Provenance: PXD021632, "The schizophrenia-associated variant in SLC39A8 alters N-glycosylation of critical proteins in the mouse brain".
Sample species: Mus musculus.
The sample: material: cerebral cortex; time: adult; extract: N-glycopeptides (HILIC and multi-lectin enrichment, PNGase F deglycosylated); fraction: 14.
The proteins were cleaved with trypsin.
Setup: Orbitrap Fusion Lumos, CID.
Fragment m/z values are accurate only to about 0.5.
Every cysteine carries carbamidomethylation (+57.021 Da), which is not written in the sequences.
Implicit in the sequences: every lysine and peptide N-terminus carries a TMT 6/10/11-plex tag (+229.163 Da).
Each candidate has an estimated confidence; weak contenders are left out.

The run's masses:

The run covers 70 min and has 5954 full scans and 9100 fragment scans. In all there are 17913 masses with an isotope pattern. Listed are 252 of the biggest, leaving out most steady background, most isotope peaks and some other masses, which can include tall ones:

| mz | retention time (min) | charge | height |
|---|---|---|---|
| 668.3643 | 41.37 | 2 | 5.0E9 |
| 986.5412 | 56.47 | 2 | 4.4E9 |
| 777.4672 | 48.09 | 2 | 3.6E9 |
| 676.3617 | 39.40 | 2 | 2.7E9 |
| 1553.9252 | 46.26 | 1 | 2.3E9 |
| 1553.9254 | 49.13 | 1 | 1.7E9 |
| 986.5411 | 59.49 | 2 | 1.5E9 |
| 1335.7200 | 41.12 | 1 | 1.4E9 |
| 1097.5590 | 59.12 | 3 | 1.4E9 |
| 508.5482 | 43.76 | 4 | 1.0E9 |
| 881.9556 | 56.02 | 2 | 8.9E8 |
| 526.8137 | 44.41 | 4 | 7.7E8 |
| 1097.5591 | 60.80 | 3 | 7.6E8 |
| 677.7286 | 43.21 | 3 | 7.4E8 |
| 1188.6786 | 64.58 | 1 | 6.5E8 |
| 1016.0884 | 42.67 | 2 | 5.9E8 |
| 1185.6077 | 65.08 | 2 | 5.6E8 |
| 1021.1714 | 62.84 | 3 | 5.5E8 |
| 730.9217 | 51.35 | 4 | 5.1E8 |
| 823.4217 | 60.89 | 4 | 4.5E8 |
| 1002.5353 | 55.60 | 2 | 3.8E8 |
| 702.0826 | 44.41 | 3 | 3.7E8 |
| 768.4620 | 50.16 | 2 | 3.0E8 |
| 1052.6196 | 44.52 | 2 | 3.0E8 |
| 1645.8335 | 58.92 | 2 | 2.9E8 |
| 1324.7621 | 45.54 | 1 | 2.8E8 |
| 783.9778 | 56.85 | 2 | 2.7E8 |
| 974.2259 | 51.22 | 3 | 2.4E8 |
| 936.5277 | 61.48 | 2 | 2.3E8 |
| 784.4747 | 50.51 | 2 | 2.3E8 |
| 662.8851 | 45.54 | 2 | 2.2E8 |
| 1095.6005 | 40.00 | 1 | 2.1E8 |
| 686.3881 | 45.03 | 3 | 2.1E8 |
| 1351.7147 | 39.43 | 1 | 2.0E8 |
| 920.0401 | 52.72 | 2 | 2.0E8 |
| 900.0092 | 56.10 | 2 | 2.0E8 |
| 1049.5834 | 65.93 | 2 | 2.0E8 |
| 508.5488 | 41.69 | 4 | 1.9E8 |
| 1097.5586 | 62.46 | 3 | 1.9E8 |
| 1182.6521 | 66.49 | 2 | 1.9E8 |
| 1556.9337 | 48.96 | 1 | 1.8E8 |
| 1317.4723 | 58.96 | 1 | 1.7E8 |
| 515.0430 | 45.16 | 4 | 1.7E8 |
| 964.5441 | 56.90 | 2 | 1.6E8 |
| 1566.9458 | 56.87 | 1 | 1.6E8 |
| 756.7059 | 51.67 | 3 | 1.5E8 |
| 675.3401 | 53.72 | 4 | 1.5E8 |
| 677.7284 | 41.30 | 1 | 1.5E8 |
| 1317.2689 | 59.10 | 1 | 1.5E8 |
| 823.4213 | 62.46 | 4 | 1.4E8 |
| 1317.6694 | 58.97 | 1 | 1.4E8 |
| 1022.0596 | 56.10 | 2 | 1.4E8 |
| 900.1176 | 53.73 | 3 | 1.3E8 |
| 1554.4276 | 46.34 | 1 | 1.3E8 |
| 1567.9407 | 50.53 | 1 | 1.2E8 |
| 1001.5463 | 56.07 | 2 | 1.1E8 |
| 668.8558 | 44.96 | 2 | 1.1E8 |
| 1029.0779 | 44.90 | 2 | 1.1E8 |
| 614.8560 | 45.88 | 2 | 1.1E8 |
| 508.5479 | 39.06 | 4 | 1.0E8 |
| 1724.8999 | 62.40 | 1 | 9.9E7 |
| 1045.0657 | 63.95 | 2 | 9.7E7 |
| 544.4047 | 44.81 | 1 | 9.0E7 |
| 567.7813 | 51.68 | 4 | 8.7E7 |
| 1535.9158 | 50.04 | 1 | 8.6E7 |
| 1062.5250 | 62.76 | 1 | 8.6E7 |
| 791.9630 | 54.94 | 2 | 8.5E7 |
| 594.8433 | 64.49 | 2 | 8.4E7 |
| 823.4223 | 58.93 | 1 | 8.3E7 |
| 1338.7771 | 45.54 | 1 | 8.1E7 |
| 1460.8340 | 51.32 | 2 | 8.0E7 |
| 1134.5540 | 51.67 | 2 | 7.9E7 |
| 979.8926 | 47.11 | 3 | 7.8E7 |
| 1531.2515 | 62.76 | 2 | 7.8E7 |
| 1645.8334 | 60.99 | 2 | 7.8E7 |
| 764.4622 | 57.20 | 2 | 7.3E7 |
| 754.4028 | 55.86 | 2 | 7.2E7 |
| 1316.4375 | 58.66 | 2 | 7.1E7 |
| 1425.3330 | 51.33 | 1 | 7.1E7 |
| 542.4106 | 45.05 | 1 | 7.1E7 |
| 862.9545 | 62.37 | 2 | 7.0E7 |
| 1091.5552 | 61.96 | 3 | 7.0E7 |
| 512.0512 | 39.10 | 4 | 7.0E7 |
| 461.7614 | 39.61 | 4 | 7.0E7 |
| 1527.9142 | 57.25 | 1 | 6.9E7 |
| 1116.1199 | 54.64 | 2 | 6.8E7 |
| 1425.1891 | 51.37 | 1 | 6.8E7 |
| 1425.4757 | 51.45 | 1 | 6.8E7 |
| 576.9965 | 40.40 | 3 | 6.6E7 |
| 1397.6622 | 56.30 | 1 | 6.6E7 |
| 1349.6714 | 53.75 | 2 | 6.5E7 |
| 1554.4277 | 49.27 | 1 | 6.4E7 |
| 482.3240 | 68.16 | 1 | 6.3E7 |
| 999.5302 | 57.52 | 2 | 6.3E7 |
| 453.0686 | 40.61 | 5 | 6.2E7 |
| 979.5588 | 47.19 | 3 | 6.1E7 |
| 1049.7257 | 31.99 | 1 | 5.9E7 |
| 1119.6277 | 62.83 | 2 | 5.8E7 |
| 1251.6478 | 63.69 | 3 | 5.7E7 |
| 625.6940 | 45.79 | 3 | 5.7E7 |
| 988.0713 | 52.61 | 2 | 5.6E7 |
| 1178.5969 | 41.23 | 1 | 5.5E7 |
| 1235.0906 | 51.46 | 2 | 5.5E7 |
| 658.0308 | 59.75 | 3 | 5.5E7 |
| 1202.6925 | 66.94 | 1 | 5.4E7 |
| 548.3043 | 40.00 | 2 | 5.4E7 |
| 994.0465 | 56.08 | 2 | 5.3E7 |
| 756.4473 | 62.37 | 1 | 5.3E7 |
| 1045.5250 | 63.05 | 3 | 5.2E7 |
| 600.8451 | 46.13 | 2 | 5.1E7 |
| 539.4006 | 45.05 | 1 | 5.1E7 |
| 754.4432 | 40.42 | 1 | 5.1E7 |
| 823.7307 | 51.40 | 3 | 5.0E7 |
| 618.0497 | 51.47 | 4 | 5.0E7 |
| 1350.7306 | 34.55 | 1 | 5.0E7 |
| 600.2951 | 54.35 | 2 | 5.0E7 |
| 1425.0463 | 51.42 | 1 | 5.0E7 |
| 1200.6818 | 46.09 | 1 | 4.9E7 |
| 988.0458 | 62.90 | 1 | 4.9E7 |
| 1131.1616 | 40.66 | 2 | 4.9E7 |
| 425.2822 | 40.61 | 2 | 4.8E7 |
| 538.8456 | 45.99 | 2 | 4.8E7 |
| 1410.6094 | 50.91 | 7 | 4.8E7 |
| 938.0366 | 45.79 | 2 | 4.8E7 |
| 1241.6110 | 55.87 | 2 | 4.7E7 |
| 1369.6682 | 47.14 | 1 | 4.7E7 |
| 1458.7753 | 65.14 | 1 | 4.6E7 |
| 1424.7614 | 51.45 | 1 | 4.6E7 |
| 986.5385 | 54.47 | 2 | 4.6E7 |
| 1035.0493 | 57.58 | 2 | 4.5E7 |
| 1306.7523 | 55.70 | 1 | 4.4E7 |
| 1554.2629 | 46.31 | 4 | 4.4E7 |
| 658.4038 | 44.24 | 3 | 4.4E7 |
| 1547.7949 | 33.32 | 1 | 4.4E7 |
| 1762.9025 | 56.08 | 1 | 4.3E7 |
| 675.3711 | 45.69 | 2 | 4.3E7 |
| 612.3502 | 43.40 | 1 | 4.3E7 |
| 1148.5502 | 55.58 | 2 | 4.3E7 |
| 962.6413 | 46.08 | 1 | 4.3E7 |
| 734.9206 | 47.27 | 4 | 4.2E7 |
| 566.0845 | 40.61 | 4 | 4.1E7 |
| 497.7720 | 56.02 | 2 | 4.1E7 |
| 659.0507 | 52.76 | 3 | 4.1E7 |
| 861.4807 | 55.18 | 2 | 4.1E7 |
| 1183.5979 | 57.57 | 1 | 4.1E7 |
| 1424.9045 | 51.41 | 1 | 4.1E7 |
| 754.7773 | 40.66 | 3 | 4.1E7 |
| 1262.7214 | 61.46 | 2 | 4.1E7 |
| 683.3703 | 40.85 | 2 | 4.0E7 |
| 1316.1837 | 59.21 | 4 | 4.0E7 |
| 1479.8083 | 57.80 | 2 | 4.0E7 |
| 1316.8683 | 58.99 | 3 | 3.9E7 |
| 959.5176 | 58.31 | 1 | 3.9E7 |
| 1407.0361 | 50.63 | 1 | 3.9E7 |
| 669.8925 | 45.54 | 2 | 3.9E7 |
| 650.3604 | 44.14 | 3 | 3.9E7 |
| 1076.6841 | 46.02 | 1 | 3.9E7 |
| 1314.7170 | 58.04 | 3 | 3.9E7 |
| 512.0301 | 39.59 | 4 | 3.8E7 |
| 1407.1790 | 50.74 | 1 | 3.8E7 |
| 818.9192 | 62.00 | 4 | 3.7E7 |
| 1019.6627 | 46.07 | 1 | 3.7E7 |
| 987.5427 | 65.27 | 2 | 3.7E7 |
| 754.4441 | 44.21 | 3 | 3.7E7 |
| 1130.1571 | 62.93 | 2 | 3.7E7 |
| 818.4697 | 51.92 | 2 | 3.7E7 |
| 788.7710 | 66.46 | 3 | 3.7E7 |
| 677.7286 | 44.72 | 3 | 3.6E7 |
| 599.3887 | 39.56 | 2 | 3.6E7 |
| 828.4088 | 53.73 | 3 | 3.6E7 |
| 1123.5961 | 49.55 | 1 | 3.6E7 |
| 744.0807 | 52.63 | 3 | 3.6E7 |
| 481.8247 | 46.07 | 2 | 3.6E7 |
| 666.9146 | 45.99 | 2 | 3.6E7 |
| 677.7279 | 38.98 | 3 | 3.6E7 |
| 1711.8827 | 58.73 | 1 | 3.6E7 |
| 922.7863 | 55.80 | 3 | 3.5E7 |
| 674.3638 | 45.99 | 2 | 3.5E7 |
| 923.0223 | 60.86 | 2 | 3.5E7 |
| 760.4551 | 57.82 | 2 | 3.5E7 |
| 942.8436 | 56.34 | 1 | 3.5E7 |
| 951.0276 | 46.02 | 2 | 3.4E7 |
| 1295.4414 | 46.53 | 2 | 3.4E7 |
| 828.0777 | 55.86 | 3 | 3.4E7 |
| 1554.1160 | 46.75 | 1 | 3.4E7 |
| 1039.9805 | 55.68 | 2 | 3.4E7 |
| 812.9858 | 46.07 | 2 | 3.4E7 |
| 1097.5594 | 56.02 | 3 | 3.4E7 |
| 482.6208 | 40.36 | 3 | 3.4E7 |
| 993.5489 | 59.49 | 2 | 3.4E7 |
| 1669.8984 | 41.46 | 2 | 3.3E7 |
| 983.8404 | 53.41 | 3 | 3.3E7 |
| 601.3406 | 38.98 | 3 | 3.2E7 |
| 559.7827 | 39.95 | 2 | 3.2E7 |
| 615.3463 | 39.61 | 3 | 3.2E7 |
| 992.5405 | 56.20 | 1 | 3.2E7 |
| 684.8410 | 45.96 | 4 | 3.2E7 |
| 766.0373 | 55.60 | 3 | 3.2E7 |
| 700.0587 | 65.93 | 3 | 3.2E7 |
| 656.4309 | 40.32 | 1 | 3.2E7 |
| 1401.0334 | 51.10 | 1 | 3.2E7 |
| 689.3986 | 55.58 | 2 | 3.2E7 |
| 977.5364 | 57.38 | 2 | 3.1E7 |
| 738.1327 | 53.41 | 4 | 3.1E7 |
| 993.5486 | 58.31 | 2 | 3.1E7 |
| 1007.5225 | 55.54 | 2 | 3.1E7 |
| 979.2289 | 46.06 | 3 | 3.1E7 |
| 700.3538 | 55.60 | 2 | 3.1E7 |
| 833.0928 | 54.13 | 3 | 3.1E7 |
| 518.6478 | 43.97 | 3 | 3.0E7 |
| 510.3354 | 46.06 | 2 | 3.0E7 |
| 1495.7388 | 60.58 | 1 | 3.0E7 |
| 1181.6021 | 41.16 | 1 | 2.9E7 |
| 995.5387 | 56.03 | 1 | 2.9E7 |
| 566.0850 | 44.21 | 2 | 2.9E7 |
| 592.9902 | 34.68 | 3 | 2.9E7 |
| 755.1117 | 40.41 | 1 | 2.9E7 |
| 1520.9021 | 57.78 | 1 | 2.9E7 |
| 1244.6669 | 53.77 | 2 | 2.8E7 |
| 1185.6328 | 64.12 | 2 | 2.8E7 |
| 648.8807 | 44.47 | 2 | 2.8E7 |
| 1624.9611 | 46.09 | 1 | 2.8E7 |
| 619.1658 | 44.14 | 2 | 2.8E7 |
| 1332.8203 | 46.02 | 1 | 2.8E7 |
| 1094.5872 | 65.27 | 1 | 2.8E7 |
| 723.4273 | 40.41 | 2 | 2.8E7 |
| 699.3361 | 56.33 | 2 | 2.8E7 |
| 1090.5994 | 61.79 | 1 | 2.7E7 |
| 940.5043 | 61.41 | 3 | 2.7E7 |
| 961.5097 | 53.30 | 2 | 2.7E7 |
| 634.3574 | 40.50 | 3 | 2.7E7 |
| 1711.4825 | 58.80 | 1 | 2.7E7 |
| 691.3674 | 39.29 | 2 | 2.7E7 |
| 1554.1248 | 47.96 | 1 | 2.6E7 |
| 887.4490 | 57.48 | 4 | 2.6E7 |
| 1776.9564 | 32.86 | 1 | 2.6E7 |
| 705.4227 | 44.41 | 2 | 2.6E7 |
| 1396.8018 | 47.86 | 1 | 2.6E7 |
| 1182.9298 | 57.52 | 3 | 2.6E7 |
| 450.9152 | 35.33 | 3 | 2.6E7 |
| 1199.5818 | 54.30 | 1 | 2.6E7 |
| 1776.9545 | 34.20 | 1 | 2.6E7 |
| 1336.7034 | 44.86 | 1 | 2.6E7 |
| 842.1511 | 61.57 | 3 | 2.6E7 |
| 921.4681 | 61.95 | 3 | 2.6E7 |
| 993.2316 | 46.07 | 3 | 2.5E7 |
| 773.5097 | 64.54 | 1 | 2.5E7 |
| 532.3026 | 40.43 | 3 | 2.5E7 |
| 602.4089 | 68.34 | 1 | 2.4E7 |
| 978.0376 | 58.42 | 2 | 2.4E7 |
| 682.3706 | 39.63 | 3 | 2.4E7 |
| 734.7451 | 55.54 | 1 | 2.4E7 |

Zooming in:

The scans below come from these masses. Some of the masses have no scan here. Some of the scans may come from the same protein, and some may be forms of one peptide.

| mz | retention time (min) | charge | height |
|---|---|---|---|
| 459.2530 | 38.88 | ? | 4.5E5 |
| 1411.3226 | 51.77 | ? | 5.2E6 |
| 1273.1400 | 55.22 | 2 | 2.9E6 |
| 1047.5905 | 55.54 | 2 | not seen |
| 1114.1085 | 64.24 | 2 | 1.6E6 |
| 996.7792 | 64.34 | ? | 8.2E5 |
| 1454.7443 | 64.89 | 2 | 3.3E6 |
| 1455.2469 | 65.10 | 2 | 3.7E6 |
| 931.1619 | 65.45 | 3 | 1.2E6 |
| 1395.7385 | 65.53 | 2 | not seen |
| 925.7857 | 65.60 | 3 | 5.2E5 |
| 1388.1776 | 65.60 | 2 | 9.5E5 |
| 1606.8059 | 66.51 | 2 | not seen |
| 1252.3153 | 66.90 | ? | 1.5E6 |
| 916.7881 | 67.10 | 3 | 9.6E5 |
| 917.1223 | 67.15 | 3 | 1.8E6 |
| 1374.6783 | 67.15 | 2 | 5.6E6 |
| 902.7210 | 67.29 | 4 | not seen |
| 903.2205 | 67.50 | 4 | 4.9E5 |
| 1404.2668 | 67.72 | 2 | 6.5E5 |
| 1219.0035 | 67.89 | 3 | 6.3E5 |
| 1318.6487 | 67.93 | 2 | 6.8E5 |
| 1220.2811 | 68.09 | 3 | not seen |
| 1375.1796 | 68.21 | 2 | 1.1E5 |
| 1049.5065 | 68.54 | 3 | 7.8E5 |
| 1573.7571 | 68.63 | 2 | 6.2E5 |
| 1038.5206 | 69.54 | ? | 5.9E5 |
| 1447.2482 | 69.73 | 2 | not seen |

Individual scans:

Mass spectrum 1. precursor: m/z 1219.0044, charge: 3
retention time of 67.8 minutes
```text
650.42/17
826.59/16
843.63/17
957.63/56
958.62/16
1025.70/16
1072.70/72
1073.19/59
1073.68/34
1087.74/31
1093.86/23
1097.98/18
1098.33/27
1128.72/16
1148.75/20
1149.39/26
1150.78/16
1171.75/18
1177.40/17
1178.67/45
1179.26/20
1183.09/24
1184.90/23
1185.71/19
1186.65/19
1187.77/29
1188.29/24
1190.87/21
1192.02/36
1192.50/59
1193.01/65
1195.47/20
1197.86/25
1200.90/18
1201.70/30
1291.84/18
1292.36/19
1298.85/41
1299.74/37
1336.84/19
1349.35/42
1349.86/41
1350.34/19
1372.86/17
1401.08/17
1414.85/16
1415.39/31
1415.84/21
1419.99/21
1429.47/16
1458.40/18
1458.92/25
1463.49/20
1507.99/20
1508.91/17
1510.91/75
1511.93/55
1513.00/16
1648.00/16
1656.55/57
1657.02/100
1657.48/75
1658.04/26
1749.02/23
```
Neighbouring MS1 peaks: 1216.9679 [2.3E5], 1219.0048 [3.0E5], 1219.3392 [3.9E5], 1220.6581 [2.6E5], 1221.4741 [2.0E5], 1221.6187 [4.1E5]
Peptide: LPAEVSPINYSLCLKPDLLDFTFEGK isolated at M+1
Conf.: 0.70
From: Puromycin-sensitive aminopeptidase (Npepps, Q11011), if the peptide is right
Explained peaks: b6 (826.59); y6 (957.63); y6 iso1 (958.62); y7 or b15(2+) (1072.70); b9 (1150.78); b17(2+) (1178.67); b19(2+) (1291.84); y9 (1298.85); y9 iso1 (1299.74); b20(2+) (1349.35); a11 (1372.86); y20(2+) (1414.85); y21(2+) (1458.40); y22(2+) (1507.99); y11 (1510.91); y11 iso1 (1511.93); y25(2+) (1656.55)

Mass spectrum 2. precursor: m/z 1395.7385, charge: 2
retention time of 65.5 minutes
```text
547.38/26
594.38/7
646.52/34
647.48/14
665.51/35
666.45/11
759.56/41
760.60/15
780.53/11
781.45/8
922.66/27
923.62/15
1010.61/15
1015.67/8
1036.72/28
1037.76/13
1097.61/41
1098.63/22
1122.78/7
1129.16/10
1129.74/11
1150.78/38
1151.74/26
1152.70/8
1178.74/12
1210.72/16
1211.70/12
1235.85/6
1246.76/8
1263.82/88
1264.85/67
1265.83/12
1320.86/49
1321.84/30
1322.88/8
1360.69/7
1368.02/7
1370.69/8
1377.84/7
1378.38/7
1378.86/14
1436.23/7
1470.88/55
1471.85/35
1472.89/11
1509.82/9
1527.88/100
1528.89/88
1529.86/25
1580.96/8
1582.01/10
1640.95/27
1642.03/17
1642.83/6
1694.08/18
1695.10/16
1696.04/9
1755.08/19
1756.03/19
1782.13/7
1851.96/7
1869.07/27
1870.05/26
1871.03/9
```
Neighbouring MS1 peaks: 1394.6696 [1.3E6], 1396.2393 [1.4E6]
Peptide: VAFVLYNNLGPYLSTEN[+0.9840]ASMK
Conf.: 0.95
From: Adhesion G protein-coupled receptor L3 (Adgrl3, Q80TS3)
Explained peaks: b3 (547.38); y3 (594.38); b4 (646.52); y4 (665.51); y4 iso1 (666.45); b5 (759.56); b5 iso1 (760.60); y5 (780.53); b6 (922.66); b6 iso1 (923.62); y7 (1010.61); b7 (1036.72); b7 iso1 (1037.76); y8 (1097.61); y8 iso1 (1098.63); b8 (1150.78); b8 iso1 (1151.74); y9 (1210.72); y9 iso1 (1211.70); a9 (1235.85); b9-NH3 (1246.76); b9 (1263.82); b9 iso1 (1264.85); b10 (1320.86); b10 iso1 (1321.84); y11 (1470.88); y11 iso1 (1471.85); y12-H2O (1509.82); y12 (1527.88); y12 iso1 (1528.89); b12 (1580.96); y13 (1640.95); y13 iso1 (1642.03); b13 (1694.08); b13 iso1 (1695.10); y14 (1755.08); y14 iso1 (1756.03); y15-NH3 (1851.96); y15 (1869.07); y15 iso1 (1870.05)

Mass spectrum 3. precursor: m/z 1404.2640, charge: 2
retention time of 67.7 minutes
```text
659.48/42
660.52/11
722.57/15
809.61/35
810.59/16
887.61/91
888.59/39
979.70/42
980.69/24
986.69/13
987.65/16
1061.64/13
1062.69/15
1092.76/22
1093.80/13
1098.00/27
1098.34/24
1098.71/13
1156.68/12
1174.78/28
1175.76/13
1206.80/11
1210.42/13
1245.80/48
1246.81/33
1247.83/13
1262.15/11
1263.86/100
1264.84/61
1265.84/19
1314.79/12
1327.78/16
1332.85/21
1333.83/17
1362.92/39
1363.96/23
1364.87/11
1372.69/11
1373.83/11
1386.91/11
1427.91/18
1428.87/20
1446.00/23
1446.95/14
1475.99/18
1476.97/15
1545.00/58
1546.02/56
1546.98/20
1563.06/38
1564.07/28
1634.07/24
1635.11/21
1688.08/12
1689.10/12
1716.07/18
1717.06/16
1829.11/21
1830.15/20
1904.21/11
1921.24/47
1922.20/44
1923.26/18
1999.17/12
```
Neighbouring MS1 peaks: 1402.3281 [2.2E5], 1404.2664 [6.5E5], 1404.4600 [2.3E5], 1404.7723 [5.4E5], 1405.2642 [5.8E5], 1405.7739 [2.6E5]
Peptide: GLGSDLDSSLASLVGNLGISGTTSK
Conf.: 0.99
From: Clathrin coat assembly protein AP180 (Snap91, Q61548)
Explained peaks: b5 (659.48); b5 iso1 (660.52); y5 (722.57); y6 (809.61); y6 iso1 (810.59); b7 (887.61); b7 iso1 (888.59); y8 (979.70); y8 iso1 (980.69); b9 (1061.64); y9 (1092.76); y9 iso1 (1093.80); b10-H2O (1156.68); b10 (1174.78); b10 iso1 (1175.76); y10 (1206.80); b11 (1245.80); b11 iso1 (1246.81); y11 (1263.86); y11 iso1 (1264.84); b12-H2O (1314.79); b12 (1332.85); b12 iso1 (1333.83); y12 (1362.92); y12 iso1 (1363.96); b13-H2O (1427.91); b13 (1446.00); b13 iso1 (1446.95); y13 (1475.99); y13 iso1 (1476.97); b14 (1545.00); b14 iso1 (1546.02); y14 (1563.06); y14 iso1 (1564.07); y15 (1634.07); y15 iso1 (1635.11); a16 (1688.08); b16 (1716.07); b16 iso1 (1717.06); b17 (1829.11); b17 iso1 (1830.15); y18-NH3 (1904.21); y18 (1921.24); y18 iso1 (1922.20); b19 (1999.17)

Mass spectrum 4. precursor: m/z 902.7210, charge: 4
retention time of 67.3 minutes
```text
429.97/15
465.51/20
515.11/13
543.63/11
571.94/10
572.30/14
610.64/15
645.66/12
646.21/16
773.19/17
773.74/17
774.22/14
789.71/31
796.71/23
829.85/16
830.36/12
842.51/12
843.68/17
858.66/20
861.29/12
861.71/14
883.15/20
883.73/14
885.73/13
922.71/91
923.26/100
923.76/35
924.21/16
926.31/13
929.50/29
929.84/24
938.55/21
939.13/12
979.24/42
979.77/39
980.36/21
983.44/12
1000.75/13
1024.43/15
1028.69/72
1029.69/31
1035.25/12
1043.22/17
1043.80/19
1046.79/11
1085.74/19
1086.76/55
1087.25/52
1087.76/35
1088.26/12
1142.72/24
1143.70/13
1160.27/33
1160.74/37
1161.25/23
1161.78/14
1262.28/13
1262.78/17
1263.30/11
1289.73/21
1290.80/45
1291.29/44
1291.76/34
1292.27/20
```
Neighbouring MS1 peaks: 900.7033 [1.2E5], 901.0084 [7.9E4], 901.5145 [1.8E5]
Peptide: QENQEAVGGFFSQIGELYVVHHLWAYK
Conf.: 0.99
From: Protein NipSnap homolog 1 (Nipsnap1, O55125)
Explained peaks: y3 (610.64); y10(2+) (773.19); y4 (796.71); y11(2+) (829.85); b5 (858.66); y20(3+) (861.29); b14(2+) (883.15); y13(2+) (922.71); b6 (929.50); b23(3+) (938.55); y14(2+) (979.24); b7 (1028.69); b7 iso1 (1029.69); y15(2+) (1043.22); y6 (1046.79); b8 (1085.74); y16(2+) (1086.76); b9 (1142.72); b9 iso1 (1143.70); y17(2+) (1160.27); y19(2+) (1262.28); b10 (1289.73); y20(2+) (1290.80)

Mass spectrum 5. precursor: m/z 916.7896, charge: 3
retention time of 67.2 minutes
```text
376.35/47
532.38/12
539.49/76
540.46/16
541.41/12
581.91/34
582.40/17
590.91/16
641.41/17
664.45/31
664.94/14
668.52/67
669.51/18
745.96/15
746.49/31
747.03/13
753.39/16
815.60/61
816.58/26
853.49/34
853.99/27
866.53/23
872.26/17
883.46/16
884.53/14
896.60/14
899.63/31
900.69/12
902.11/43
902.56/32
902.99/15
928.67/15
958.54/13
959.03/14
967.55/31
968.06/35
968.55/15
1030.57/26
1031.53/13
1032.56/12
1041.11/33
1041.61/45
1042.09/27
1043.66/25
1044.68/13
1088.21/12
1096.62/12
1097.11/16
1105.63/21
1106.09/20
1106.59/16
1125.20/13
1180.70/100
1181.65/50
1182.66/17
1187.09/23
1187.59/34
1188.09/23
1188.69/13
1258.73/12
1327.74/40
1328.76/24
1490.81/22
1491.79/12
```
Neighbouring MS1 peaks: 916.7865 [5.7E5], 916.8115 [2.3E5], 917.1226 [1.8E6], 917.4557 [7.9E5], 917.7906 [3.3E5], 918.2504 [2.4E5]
Peptide: N[+0.9840]CTFINTVFYNTDLFEYK
Conf.: 0.95
From: Synaptic vesicle glycoprotein 2A (Sv2a, Q9JIS5)
Explained peaks: y1 (376.35); y2 (539.49); y2 iso1 (540.46); b9(2+) (664.45); y3 (668.52); y3 iso1 (669.51); b10(2+) (745.96); b4 (753.39); y4 (815.60); y4 iso1 (816.58); b12(2+) (853.49); b5 (866.53); b13-H2O(2+) (902.11); y5 (928.67); b14-H2O(2+) (958.54); b14(2+) (967.55); b15(2+) (1041.11); y6 (1043.66); y6 iso1 (1044.68); b16-H2O(2+) (1096.62); b16(2+) (1105.63); b8 (1180.70); b8 iso1 (1181.65); b17(2+) (1187.09); y8 (1258.73); b9 (1327.74); b9 iso1 (1328.76); b10 (1490.81); b10 iso1 (1491.79)

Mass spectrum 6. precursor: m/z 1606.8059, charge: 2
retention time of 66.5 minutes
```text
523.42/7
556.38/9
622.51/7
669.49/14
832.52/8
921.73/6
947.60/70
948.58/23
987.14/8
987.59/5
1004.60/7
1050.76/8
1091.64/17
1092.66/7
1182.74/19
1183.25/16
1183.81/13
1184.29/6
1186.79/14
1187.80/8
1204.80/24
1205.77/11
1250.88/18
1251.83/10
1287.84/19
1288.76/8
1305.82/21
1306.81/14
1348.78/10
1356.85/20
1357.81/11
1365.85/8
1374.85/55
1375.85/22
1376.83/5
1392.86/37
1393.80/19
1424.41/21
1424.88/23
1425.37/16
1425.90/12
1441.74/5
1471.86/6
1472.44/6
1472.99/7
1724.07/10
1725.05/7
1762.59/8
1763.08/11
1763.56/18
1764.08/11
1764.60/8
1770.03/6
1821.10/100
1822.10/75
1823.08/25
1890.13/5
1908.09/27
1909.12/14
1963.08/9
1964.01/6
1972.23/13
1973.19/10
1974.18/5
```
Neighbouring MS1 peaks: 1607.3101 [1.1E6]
Peptide: YYIYN[+0.9840]GSLTSPPCTDTVEWIVFK
Conf.: 0.98
From: Receptor-type tyrosine-protein phosphatase zeta (Ptprz1, B9EKR1)
Explained peaks: y2 (523.42); b2 (556.38); y3 (622.51); b3 (669.49); b4 (832.52); y5 (921.73); b5 (947.60); b5 iso1 (948.58); b6-NH3 (987.59); b6 (1004.60); y6 (1050.76); b7 (1091.64); b7 iso1 (1092.66); b8-H2O (1186.79); b8 (1204.80); b8 iso1 (1205.77); y8 (1250.88); y8 iso1 (1251.83); b9-H2O (1287.84); b9 (1305.82); b9 iso1 (1306.81); y9-NH3 (1348.78); y9 (1365.85); b10-H2O (1374.85); b10 (1392.86); b10 iso1 (1393.80); b11-H2O (1471.86); b11-NH3 (1472.99); y12 (1724.07); y12 iso1 (1725.05); y13 (1821.10); y13 iso1 (1822.10); y14-H2O (1890.13); y14 (1908.09); y14 iso1 (1909.12); b15 (1963.08); b15 iso1 (1964.01)

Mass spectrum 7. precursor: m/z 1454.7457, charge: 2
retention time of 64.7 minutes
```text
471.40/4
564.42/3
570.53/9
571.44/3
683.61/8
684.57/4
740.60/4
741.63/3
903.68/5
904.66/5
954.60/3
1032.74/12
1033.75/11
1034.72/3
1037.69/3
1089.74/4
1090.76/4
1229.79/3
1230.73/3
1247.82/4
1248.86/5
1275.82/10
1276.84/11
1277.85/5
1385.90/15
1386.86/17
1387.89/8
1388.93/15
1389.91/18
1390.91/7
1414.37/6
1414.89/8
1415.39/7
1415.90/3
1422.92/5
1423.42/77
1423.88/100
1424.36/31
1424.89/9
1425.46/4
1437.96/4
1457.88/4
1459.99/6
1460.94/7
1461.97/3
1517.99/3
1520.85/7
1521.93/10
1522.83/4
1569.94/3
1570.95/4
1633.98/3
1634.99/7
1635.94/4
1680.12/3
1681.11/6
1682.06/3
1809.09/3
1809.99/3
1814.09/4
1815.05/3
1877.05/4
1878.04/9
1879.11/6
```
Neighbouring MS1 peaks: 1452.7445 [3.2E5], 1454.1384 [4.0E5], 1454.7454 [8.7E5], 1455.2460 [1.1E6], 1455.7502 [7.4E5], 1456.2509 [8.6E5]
Peptide: GALVLGYEGWLAGYQM[+15.9949]NFETSK
Conf.: 0.90
From: Non-selective voltage-gated ion channel VDAC1 (Vdac1, Q60932)
Explained peaks: b3 (471.40); y3 (564.42); b4 (570.53); b4 iso1 (571.44); b5 (683.61); b5 iso1 (684.57); b6 (740.60); b7 (903.68); y6 (954.60); b8 (1032.74); b9 (1089.74); y8 (1229.79); a10 (1247.82); b10 (1275.82); b11 (1388.93); b12 (1459.99); y11 (1520.85); y12 (1633.98); b14 (1680.12); y14 (1877.05)

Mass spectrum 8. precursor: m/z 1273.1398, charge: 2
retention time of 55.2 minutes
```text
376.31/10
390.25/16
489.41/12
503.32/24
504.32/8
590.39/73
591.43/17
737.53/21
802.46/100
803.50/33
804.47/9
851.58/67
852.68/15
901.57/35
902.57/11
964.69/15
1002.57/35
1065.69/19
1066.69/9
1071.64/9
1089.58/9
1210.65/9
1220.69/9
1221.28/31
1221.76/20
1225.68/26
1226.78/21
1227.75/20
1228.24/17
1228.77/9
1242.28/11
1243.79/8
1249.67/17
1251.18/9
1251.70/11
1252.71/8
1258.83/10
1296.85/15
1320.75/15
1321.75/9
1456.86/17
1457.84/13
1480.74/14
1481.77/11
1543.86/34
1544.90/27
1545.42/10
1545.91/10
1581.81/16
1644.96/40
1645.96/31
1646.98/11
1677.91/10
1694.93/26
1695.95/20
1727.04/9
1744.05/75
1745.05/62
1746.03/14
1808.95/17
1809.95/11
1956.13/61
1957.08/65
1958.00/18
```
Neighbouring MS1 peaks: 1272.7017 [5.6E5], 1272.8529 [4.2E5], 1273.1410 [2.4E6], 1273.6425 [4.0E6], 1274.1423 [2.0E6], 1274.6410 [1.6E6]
Peptide: CLSPN[+0.9840]VTSCACTINFTLK
Conf.: 0.95
From: Cell cycle control protein 50A (Tmem30a, Q8VEK0)
Explained peaks: y1 (376.31); b1 (390.25); y2 (489.41); b2 (503.32); b2 iso1 (504.32); b3 or y3 (590.39); y4 (737.53); b5 (802.46); b5 iso1 (803.50); y5 (851.58); y5 iso1 (852.68); b6 (901.57); b6 iso1 (902.57); y6 (964.69); b7 (1002.57); y7 (1065.69); y7 iso1 (1066.69); b8-H2O (1071.64); b8 (1089.58); y8 (1225.68); y8 iso1 (1226.78); b9 (1249.67); y9 (1296.85); b10 (1320.75); b10 iso1 (1321.75); y10 (1456.86); y10 iso1 (1457.84); b11 (1480.74); b11 iso1 (1481.77); y11 (1543.86); y11 iso1 (1544.90); b12 (1581.81); y12 (1644.96); y12 iso1 (1645.96); b13-NH3 (1677.91); b13 (1694.93); b13 iso1 (1695.95); y13 (1744.05); y13 iso1 (1745.05); b14 (1808.95); b14 iso1 (1809.95); y15 (1956.13); y15 iso1 (1957.08)

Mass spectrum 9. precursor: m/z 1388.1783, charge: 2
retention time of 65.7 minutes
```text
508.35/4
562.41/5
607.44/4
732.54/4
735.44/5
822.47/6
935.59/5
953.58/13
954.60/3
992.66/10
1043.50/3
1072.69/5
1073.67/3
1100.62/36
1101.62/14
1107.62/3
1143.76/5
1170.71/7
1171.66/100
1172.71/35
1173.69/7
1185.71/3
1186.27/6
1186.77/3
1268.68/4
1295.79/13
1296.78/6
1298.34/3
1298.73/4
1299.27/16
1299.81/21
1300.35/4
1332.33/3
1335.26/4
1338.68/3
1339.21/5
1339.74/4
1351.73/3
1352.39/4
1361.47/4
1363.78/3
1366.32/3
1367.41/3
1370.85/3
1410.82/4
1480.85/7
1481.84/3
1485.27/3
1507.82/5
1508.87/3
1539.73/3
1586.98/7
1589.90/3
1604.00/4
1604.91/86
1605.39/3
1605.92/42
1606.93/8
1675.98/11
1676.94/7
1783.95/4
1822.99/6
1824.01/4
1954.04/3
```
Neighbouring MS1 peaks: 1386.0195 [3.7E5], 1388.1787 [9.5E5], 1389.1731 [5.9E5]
Peptide: FMVQSMFAPPDTSDMEAVWK
Conf.: 0.99
From: Vesicle-associated membrane protein-associated protein B (Vapb, Q9QY76)
Explained peaks: b2 (508.35); y2 (562.41); b3 (607.44); y4 (732.54); b4 (735.44); b5 (822.47); b6-H2O (935.59); b6 (953.58); b6 iso1 (954.60); y6 (992.66); a7 (1072.69); b7 (1100.62); b7 iso1 (1101.62); y7 (1107.62); a8 (1143.76); b8 (1171.66); b8 iso1 (1172.71); b9 (1268.68); y9 (1295.79); y9 iso1 (1296.78); y10 (1410.82); b11 (1480.85); b11 iso1 (1481.84); y11 (1507.82); y11 iso1 (1508.87); y12-H2O (1586.98); y12 (1604.91); y13 (1675.98); y13 iso1 (1676.94); b14 (1783.95); y14 (1822.99); y14 iso1 (1824.01); y15 (1954.04)

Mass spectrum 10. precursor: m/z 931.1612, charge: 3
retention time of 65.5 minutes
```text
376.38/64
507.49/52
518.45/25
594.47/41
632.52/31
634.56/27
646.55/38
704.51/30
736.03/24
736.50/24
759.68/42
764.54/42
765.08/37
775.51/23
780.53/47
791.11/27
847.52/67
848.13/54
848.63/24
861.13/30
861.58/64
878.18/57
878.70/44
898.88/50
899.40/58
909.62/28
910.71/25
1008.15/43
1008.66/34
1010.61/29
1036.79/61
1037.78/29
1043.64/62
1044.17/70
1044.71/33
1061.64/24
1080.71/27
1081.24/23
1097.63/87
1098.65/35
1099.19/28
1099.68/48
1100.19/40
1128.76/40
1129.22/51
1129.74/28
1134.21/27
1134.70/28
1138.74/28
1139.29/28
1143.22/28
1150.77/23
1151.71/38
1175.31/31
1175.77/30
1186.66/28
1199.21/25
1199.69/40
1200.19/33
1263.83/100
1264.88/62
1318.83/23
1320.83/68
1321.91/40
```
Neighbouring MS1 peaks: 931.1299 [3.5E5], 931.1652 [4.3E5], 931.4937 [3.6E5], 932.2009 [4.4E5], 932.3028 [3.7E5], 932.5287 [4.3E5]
Peptide: VAFVLYNNLGPYLSTEN[+0.9840]ASMK isolated at M+1
Conf.: 0.80
From: Adhesion G protein-coupled receptor L3 (Adgrl3, Q80TS3), if the peptide is right
Explained peaks: y1 (376.38); y2 (507.49); y3 (594.47); b4 (646.55); y11(2+) (736.03); b5 (759.68); y12(2+) (764.54); y5 (780.53); b12(2+) (791.11); b13(2+) (847.52); y14(2+) (878.18); y6 (909.62); y7 (1010.61); b7 (1036.79); b7 iso1 (1037.78); y8-NH3 (1080.71); y8 (1097.63); y8 iso1 (1098.65); b18(2+) (1099.19); b8 (1150.77); b20-H2O(2+) (1199.21); b9 (1263.83); b9 iso1 (1264.88); b10 (1320.83); b10 iso1 (1321.91)

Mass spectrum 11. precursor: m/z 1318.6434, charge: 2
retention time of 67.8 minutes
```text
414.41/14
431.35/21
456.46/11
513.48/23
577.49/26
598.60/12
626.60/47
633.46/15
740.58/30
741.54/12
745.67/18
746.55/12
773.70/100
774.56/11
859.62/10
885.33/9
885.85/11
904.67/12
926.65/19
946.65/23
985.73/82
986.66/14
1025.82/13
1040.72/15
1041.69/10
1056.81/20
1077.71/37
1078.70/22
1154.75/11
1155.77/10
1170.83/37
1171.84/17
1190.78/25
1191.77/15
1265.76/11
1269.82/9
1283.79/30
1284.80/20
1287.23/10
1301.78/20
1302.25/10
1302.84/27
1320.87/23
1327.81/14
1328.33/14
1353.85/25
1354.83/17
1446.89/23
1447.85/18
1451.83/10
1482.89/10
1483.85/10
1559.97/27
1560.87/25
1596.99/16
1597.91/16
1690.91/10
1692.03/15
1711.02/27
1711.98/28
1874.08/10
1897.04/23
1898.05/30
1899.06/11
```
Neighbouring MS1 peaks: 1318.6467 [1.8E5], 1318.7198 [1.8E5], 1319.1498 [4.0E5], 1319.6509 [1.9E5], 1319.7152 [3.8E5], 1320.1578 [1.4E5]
Peptide: ALYYWNNEYIMSLISDNAAR
Conf.: 0.99
From: Serine/threonine-protein phosphatase 2A 56 kDa regulatory subunit (Ppp2r5d, Q7TNL5)
Explained peaks: b2 (414.41); y4 (431.35); b3 (577.49); y6 (633.46); b4 (740.58); b4 iso1 (741.54); y7 (746.55); y8 (859.62); b5 (926.65); y9 (946.65); b6 (1040.72); b6 iso1 (1041.69); y10 (1077.71); y10 iso1 (1078.70); b7 (1154.75); b7 iso1 (1155.77); y11 (1190.78); y11 iso1 (1191.77); b8-H2O (1265.76); b8 (1283.79); b8 iso1 (1284.80); y12 (1353.85); y12 iso1 (1354.83); b9 (1446.89); b9 iso1 (1447.85); y13 (1482.89); y13 iso1 (1483.85); b10 (1559.97); b10 iso1 (1560.87); y14 (1596.99); y14 iso1 (1597.91); b11 (1690.91); y15 (1711.02); y15 iso1 (1711.98); b13-NH3 (1874.08); y16 (1897.04); y16 iso1 (1898.05)

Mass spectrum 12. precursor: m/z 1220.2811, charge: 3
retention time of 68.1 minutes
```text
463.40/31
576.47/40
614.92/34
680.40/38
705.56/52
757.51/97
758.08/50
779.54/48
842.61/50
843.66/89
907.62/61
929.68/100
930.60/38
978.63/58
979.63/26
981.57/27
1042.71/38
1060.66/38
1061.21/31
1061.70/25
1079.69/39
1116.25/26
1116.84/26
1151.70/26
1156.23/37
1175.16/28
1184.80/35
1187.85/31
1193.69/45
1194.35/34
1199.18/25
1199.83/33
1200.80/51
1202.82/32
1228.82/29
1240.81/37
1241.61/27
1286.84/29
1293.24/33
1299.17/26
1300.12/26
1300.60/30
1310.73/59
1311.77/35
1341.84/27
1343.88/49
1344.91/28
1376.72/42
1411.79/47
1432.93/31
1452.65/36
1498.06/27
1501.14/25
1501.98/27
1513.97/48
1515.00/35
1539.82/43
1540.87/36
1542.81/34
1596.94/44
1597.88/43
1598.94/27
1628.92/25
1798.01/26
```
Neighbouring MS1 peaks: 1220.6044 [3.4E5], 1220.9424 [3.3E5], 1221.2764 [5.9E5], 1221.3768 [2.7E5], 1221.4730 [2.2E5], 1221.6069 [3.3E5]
Peptide: TWYVQATCATQGTGLYDGLDWLSHELSK
Conf.: 0.99
From: ADP-ribosylation factor 5 (Arf5, P84084)
Explained peaks: y2 (463.40); y3 (576.47); y8(2+) (614.92); b3 (680.40); y4 (705.56); y11(2+) (757.51); b4 (779.54); y5 (842.61); b5 (907.62); y6 (929.68); y6 iso1 (930.60); b6 (978.63); b6 iso1 (979.63); y15(2+) (981.57); y7 (1042.71); y17(2+) (1060.66); b7 (1079.69); y19(2+) (1175.16); y8 (1228.82); b21-H2O(2+) (1300.12); b9 (1310.73); b9 iso1 (1311.77); y9 (1343.88); y9 iso1 (1344.91); y23(2+) (1376.72); b10 (1411.79); y11 (1513.97); y11 iso1 (1515.00); b11 (1539.82); b11 iso1 (1540.87); b12 (1596.94); b12 iso1 (1597.88); y12 (1628.92)

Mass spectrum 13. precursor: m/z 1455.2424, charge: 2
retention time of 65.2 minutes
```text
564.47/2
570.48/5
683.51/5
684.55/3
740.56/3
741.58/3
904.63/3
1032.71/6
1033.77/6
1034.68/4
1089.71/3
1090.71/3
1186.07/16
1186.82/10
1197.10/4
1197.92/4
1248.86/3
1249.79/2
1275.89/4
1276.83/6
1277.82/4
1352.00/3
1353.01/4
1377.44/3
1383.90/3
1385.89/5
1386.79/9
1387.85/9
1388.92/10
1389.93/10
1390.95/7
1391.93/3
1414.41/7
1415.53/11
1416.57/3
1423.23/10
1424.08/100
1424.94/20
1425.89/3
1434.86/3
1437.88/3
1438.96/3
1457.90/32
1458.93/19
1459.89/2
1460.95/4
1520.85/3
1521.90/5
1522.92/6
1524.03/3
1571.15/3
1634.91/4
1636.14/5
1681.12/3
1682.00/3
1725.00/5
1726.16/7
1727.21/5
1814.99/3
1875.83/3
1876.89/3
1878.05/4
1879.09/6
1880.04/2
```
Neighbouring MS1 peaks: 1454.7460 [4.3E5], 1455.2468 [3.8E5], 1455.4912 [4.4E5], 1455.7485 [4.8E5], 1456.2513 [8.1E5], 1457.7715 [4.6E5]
Peptide: GALVLGYEGWLAGYQM[+15.9949]N[+0.9840]FETSK
Conf.: 0.40
Other contenders: GALVLGYEGWLAGYQM[+15.9949]NFETSK isolated at M+1 (0.20); GALVLGYEGWLAGYQ[+0.9840]M[+15.9949]NFETSK (0.20)
From: Non-selective voltage-gated ion channel VDAC1 (Vdac1, Q60932), if the peptide is right
Explained peaks (best match): y3 (564.47); b4 (570.48); b5 (683.51); b6 (740.56); b8 (1032.71); b9 (1089.71); b10 (1275.89); y20(2+) (1276.83); b11 (1388.92); b11 iso1 (1389.93); y11 (1521.90); y11 iso1 (1522.92); y12 (1634.91); y14 (1878.05); y14 iso1 (1879.09)

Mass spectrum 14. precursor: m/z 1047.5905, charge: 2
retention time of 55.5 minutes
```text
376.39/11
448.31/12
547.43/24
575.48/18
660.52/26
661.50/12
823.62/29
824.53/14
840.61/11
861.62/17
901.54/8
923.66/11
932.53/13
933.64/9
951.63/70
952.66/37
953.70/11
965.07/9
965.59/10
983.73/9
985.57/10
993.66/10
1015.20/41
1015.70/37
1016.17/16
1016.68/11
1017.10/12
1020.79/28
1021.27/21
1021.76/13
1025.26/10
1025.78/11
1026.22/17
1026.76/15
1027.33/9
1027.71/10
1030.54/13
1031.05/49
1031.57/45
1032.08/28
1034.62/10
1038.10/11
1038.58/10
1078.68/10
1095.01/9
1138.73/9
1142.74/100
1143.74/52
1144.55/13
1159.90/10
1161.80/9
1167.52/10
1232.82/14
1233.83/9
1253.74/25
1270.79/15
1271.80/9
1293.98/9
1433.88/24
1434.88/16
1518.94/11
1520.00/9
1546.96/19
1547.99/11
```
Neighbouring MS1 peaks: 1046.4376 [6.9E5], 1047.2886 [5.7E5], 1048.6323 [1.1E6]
Peptide: FAVLYQPLAGNDQAK isolated at M+1
Conf.: 0.90
From: Receptor-type tyrosine-protein phosphatase zeta (Ptprz1, B9EKR1)
Explained peaks: y1 (376.39); b2 (448.31); b3 (547.43); y3 (575.48); b4 (660.52); b4 iso1 (661.50); b5 (823.62); b5 iso1 (824.53); y6 (861.62); a6 (923.66); y7 (932.53); b6 (951.63); b6 iso1 (952.66); parent-H2O(2+) (1038.10); y9 (1142.74); y9 iso1 (1143.74); b8 (1161.80); b9 (1232.82); b9 iso1 (1233.83); y10-NH3 (1253.74); y10 (1270.79); y11 (1433.88); y11 iso1 (1434.88); b12 (1518.94); b12 iso1 (1520.00); y12 (1546.96); y12 iso1 (1547.99)

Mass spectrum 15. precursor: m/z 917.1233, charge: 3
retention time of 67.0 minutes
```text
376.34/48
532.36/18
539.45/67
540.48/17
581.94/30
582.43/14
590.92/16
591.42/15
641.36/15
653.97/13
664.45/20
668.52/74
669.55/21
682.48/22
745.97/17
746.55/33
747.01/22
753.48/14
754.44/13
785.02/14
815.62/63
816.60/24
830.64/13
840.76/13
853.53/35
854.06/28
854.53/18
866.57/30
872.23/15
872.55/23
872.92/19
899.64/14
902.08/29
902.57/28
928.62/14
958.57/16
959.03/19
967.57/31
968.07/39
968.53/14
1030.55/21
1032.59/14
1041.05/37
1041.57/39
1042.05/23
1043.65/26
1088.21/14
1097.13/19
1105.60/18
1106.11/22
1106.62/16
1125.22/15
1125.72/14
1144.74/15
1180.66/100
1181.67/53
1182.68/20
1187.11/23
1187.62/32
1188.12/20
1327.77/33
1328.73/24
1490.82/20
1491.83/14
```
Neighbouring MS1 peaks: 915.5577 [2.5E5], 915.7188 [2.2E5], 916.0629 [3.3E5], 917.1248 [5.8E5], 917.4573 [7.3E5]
Peptide: N[+0.9840]CTFINTVFYNTDLFEYK isolated at M+1
Conf.: 0.85
From: Synaptic vesicle glycoprotein 2A (Sv2a, Q9JIS5)
Explained peaks: y1 (376.34); y2 (539.45); y2 iso1 (540.48); b9(2+) (664.45); y3 (668.52); y3 iso1 (669.55); b10(2+) (745.97); b4 (753.48); y10(2+) (785.02); y4 (815.62); y4 iso1 (816.60); b12(2+) (853.53); b5 (866.57); b13-H2O(2+) (902.08); y5 (928.62); b14-H2O(2+) (958.57); b14(2+) (967.57); b15(2+) (1041.05); y6 (1043.65); b16(2+) (1105.60); y7 (1144.74); b8 (1180.66); b8 iso1 (1181.67); b17(2+) (1187.11); b9 (1327.77); b9 iso1 (1328.73); b10 (1490.82); b10 iso1 (1491.83)

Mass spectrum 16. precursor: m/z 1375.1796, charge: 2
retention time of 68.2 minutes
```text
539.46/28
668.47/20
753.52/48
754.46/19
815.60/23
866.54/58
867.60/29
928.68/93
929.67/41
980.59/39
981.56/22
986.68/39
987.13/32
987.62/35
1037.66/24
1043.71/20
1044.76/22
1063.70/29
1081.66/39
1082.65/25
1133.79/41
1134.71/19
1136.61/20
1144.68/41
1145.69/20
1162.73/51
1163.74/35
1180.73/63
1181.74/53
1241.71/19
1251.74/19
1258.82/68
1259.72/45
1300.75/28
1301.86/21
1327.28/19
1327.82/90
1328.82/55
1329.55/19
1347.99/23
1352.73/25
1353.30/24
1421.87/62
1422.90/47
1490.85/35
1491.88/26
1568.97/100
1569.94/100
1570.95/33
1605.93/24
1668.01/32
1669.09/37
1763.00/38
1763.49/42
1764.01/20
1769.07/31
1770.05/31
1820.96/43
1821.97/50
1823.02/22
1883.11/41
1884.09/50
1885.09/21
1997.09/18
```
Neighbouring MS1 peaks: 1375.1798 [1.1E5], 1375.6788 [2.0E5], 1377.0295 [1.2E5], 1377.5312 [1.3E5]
Peptide: N[+0.9840]CTFINTVFYNTDLFEYK isolated at M+1
Conf.: 0.60
Other contenders: N[+0.9840]CTFINTVFYN[+0.9840]TDLFEYK (0.25)
Deamidation and a 13C precursor both add about 1 Da.
From: Synaptic vesicle glycoprotein 2A (Sv2a, Q9JIS5)
Explained peaks (best match): y2 (539.46); y3 (668.47); b4 (753.52); b4 iso1 (754.46); y4 (815.60); b5 (866.54); b5 iso1 (867.60); y5 (928.68); y5 iso1 (929.67); b6 (980.59); b6 iso1 (981.56); y6 (1043.71); b7-H2O (1063.70); b7 (1081.66); b7 iso1 (1082.65); y7 (1144.68); y7 iso1 (1145.69); b8-H2O (1162.73); b8-H2O iso1 (1163.74); b8 (1180.73); b8 iso1 (1181.74); y8-NH3 (1241.71); y8 (1258.82); y8 iso1 (1259.72); b9 (1327.82); b9 iso1 (1328.82); y9 (1421.87); y9 iso1 (1422.90); b10 (1490.85); b10 iso1 (1491.88); y10 (1568.97); y10 iso1 (1569.94); y11 (1668.01); y11 iso1 (1669.09); y12 (1769.07); y12 iso1 (1770.05); b13 (1820.96); b13 iso1 (1821.97); y13 (1883.11); y13 iso1 (1884.09)

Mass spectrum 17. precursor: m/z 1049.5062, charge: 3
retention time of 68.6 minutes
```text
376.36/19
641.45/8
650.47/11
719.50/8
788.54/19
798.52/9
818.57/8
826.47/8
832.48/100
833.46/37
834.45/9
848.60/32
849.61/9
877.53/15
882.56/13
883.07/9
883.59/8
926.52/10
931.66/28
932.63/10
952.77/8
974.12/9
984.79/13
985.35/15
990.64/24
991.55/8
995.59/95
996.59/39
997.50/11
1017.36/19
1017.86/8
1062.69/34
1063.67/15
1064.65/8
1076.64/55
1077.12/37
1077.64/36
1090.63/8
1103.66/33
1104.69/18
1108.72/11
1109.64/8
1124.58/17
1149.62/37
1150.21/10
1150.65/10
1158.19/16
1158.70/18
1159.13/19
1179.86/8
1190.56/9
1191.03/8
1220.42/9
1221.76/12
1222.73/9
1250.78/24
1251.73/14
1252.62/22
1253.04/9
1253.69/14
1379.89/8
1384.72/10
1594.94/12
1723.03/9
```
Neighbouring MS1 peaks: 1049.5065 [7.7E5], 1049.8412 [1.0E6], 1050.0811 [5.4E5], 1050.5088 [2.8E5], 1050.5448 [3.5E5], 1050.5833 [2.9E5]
Peptide: FLCPAIMSPSLFGLMQEYPDEQTSR
Conf.: 0.90
From: Ras/Rap GTPase-activating protein SynGAP (Syngap1, F6SEU4)
Explained peaks: b3 (650.47); a4 (719.50); b12-H2O(2+) (788.54); b5 (818.57); y7 (832.48); y7 iso1 (833.46); b14(2+) (882.56); b6 (931.66); b6 iso1 (932.63); y17-H2O(2+) (990.64); y8 (995.59); y8 iso1 (996.59); b7 (1062.69); b7 iso1 (1063.67); b17(2+) (1076.64); y19(2+) (1108.72); y9 (1124.58); b8 (1149.62); b18(2+) (1158.19); y10 (1252.62)

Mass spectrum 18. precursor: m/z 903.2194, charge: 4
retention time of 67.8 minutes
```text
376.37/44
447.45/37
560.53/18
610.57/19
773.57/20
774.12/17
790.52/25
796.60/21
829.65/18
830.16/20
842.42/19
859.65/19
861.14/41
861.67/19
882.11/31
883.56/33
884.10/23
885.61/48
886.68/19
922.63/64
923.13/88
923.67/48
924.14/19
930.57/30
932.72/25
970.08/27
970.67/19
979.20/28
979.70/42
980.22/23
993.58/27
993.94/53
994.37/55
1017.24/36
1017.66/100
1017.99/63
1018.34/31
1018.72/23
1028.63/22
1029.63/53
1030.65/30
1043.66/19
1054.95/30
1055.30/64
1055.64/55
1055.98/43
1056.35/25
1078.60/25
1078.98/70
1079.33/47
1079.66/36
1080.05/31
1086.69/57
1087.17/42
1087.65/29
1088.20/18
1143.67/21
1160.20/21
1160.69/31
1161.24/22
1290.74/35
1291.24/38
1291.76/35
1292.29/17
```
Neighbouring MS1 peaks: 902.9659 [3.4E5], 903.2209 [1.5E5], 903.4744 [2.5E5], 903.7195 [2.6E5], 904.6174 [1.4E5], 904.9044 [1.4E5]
Peptide: QEN[+0.9840]QEAVGGFFSQIGELYVVHHLWAYK isolated at M+1
Conf.: 0.75
Other contenders: QEN[+0.9840]QEAVGGFFSQ[+0.9840]IGELYVVHHLWAYK (0.05)
Deamidation and a 13C precursor both add about 1 Da.
From: Protein NipSnap homolog 1 (Nipsnap1, O55125), if the peptide is right
Explained peaks (best match): y1 (376.37); y3 (610.57); y17(3+) (774.12); y4 (796.60); y11(2+) (829.65); b5 (859.65); y20(3+) (861.14); b14(2+) (883.56); y13(2+) (922.63); b6 (930.57); y14(2+) (979.20); y6-H2O (1028.63); b7 (1029.63); b7 iso1 (1030.65); b8 or y16(2+) (1086.69); b9 (1143.67); y17(2+) (1160.20); b10 or y20(2+) (1290.74)

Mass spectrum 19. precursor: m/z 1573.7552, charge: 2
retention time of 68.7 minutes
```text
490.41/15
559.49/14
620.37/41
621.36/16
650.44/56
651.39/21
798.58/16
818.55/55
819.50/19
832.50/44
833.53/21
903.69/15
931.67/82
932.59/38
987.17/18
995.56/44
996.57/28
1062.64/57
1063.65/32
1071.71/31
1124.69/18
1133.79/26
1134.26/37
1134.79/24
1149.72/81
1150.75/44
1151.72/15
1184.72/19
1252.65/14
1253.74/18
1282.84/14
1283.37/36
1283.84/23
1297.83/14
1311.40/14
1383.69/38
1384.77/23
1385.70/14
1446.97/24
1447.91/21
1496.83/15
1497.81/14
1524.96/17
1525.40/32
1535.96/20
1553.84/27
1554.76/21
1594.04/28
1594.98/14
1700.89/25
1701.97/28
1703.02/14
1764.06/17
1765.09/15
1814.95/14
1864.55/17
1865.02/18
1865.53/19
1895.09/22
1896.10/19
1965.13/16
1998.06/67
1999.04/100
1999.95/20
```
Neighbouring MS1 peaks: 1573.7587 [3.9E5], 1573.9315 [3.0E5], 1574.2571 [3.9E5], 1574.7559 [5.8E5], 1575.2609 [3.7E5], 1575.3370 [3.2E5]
Same neutral mass as scan 17, in a different charge state and at about the same time. Recurring here: scan 17's b5, b6, b7, b8, y7, y8, y9 and y10.
Peptide: FLCPAIMSPSLFGLMQEYPDEQTSR
Conf.: 0.99
From: Ras/Rap GTPase-activating protein SynGAP (Syngap1, F6SEU4)
Explained peaks: b2 (490.41); y5 (620.37); y5 iso1 (621.36); b3 (650.44); b3 iso1 (651.39); b5 (818.55); b5 iso1 (819.50); y7 (832.50); y7 iso1 (833.53); a6 (903.69); b6 (931.67); b6 iso1 (932.59); y8 (995.56); y8 iso1 (996.57); b7 (1062.64); b7 iso1 (1063.65); y9 (1124.69); b8 (1149.72); b8 iso1 (1150.75); y10 (1252.65); y11 (1383.69); y11 iso1 (1384.77); b11 (1446.97); b11 iso1 (1447.91); y12 (1496.83); y12 iso1 (1497.81); y13 (1553.84); y13 iso1 (1554.76); b12 (1594.04); b12 iso1 (1594.98); y14 (1700.89); y14 iso1 (1701.97); b14 (1764.06); b14 iso1 (1765.09); b15 (1895.09); b15 iso1 (1896.10); y17 (1998.06); y17 iso1 (1999.04)

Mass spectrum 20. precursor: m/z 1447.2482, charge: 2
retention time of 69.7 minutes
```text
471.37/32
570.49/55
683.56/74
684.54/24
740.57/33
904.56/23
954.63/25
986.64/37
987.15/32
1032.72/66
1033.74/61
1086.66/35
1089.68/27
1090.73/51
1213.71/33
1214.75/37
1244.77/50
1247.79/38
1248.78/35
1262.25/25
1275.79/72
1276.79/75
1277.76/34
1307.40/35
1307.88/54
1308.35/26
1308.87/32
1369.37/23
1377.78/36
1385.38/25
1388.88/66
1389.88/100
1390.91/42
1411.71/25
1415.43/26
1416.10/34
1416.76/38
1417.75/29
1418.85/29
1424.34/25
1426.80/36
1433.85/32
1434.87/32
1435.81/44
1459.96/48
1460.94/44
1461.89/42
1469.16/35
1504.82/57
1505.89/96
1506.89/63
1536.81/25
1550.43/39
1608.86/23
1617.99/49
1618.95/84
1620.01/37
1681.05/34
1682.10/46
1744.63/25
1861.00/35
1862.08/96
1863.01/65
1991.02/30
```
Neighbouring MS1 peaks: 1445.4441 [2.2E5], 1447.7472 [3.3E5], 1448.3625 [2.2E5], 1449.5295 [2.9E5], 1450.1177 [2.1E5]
Peptide: GALVLGYEGWLAGYQMNFETSK isolated at M+1
Conf.: 0.75
Other contenders: GALVLGYEGWLAGYQMN[+0.9840]FETSK (0.10)
From: Non-selective voltage-gated ion channel VDAC1 (Vdac1, Q60932)
Explained peaks (best match): b3 (471.37); b4 (570.49); b5 (683.56); b5 iso1 (684.54); b6 (740.57); y6 (954.63); b8 (1032.72); b9 (1089.68); y8 (1213.71); a10 (1247.79); b10 (1275.79); b11 (1388.88); y10 (1433.85); y10 iso1 (1434.87); b12 (1459.96); b12 iso1 (1460.94); y11 (1504.82); y12 (1617.99); y14 (1861.00)

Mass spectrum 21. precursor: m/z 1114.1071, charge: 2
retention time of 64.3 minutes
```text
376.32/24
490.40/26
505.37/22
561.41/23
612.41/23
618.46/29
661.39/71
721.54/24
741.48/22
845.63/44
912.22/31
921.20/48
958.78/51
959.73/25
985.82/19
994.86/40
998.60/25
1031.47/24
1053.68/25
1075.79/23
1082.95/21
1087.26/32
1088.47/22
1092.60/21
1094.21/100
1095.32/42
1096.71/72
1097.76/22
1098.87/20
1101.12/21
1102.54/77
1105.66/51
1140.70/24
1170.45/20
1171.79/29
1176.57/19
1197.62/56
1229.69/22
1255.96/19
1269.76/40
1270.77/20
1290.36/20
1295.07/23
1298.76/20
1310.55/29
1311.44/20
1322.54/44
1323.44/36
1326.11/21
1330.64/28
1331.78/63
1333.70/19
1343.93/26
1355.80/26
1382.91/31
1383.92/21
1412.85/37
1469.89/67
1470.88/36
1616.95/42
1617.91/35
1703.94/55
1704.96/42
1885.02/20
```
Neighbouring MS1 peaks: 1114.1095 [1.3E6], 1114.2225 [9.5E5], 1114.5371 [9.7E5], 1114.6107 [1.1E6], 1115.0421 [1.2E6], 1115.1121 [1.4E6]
Peptide: LFACYNDGVINLLEK
Conf.: 0.99
From: Clathrin coat assembly protein AP180 (Snap91, Q61548)
Explained peaks: y1 (376.32); b2 (490.40); y2 (505.37); b3 (561.41); y3 (618.46); b4 (721.54); y5 (845.63); y6 (958.78); y6 iso1 (959.73); b6 (998.60); b8 (1170.45); y9 (1229.69); b9 (1269.76); b9 iso1 (1270.77); y10 (1343.93); b10 (1382.91); b10 iso1 (1383.92); y14 (1885.02)

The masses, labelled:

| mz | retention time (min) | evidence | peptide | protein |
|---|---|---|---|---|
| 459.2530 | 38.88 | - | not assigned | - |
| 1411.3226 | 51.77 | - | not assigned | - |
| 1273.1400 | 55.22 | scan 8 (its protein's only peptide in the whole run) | CLSPN[+0.9840]VTSCACTINFTLK | Tmem30a (rests on one peptide) |
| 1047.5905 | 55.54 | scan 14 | FAVLYQPLAGNDQAK isolated at M+1 | Ptprz1 |
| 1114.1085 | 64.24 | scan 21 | LFACYNDGVINLLEK | Snap91 |
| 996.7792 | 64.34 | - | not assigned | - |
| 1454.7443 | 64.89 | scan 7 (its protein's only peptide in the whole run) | GALVLGYEGWLAGYQM[+15.9949]NFETSK | Vdac1 (rests on one peptide) |
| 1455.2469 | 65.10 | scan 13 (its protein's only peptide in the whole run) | GALVLGYEGWLAGYQM[+15.9949]N[+0.9840]FETSK (only a guess) | Vdac1, if the peptide is right (rests on one peptide) |
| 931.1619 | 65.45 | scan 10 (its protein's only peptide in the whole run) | VAFVLYNNLGPYLSTEN[+0.9840]ASMK isolated at M+1 (uncertain) | Adgrl3, if the peptide is right (rests on one peptide) |
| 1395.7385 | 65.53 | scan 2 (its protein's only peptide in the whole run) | VAFVLYNNLGPYLSTEN[+0.9840]ASMK | Adgrl3 (rests on one peptide) |
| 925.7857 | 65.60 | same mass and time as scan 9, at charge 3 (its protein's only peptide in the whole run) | FMVQSMFAPPDTSDMEAVWK | Vapb (rests on one peptide) |
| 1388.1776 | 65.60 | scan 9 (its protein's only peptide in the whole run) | FMVQSMFAPPDTSDMEAVWK | Vapb (rests on one peptide) |
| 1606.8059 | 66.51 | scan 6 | YYIYN[+0.9840]GSLTSPPCTDTVEWIVFK | Ptprz1 |
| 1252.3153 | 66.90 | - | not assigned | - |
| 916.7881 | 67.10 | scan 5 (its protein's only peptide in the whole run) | N[+0.9840]CTFINTVFYNTDLFEYK | Sv2a (rests on one peptide) |
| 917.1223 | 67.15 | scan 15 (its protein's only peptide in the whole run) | N[+0.9840]CTFINTVFYNTDLFEYK isolated at M+1 | Sv2a (rests on one peptide) |
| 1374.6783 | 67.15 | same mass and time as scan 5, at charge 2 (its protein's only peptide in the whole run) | N[+0.9840]CTFINTVFYNTDLFEYK | Sv2a (rests on one peptide) |
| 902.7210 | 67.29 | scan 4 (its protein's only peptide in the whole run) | QENQEAVGGFFSQIGELYVVHHLWAYK | Nipsnap1 (rests on one peptide) |
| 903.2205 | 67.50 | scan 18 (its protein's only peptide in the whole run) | QEN[+0.9840]QEAVGGFFSQIGELYVVHHLWAYK isolated at M+1 (uncertain) | Nipsnap1, if the peptide is right (rests on one peptide) |
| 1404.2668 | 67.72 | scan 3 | GLGSDLDSSLASLVGNLGISGTTSK | Snap91 |
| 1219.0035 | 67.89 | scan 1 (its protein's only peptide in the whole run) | LPAEVSPINYSLCLKPDLLDFTFEGK isolated at M+1 (uncertain) | Npepps, if the peptide is right (rests on one peptide) |
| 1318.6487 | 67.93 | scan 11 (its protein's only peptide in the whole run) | ALYYWNNEYIMSLISDNAAR | Ppp2r5d (rests on one peptide) |
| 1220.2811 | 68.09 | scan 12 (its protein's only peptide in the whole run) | TWYVQATCATQGTGLYDGLDWLSHELSK | Arf5 (rests on one peptide) |
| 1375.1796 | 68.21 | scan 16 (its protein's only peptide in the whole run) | N[+0.9840]CTFINTVFYNTDLFEYK isolated at M+1 (uncertain) | Sv2a (rests on one peptide) |
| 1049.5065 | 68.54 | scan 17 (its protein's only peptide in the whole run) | FLCPAIMSPSLFGLMQEYPDEQTSR | Syngap1 (rests on one peptide) |
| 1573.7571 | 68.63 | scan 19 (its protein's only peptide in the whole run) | FLCPAIMSPSLFGLMQEYPDEQTSR | Syngap1 (rests on one peptide) |
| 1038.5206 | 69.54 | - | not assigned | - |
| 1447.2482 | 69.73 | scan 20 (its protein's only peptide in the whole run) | GALVLGYEGWLAGYQMNFETSK isolated at M+1 (modification uncertain) | Vdac1 (rests on one peptide) |

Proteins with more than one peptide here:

- Scans 3 and 21: 2 peptides of Clathrin coat assembly protein AP180 (Snap91, Q61548). These scans cover residues 207-221 and 750-774 of its 901 residues.
- Scans 6 and 14: 2 peptides of Receptor-type tyrosine-protein phosphatase zeta (Ptprz1, B9EKR1). These scans cover residues 228-250 and 346-360 of its 2312 residues.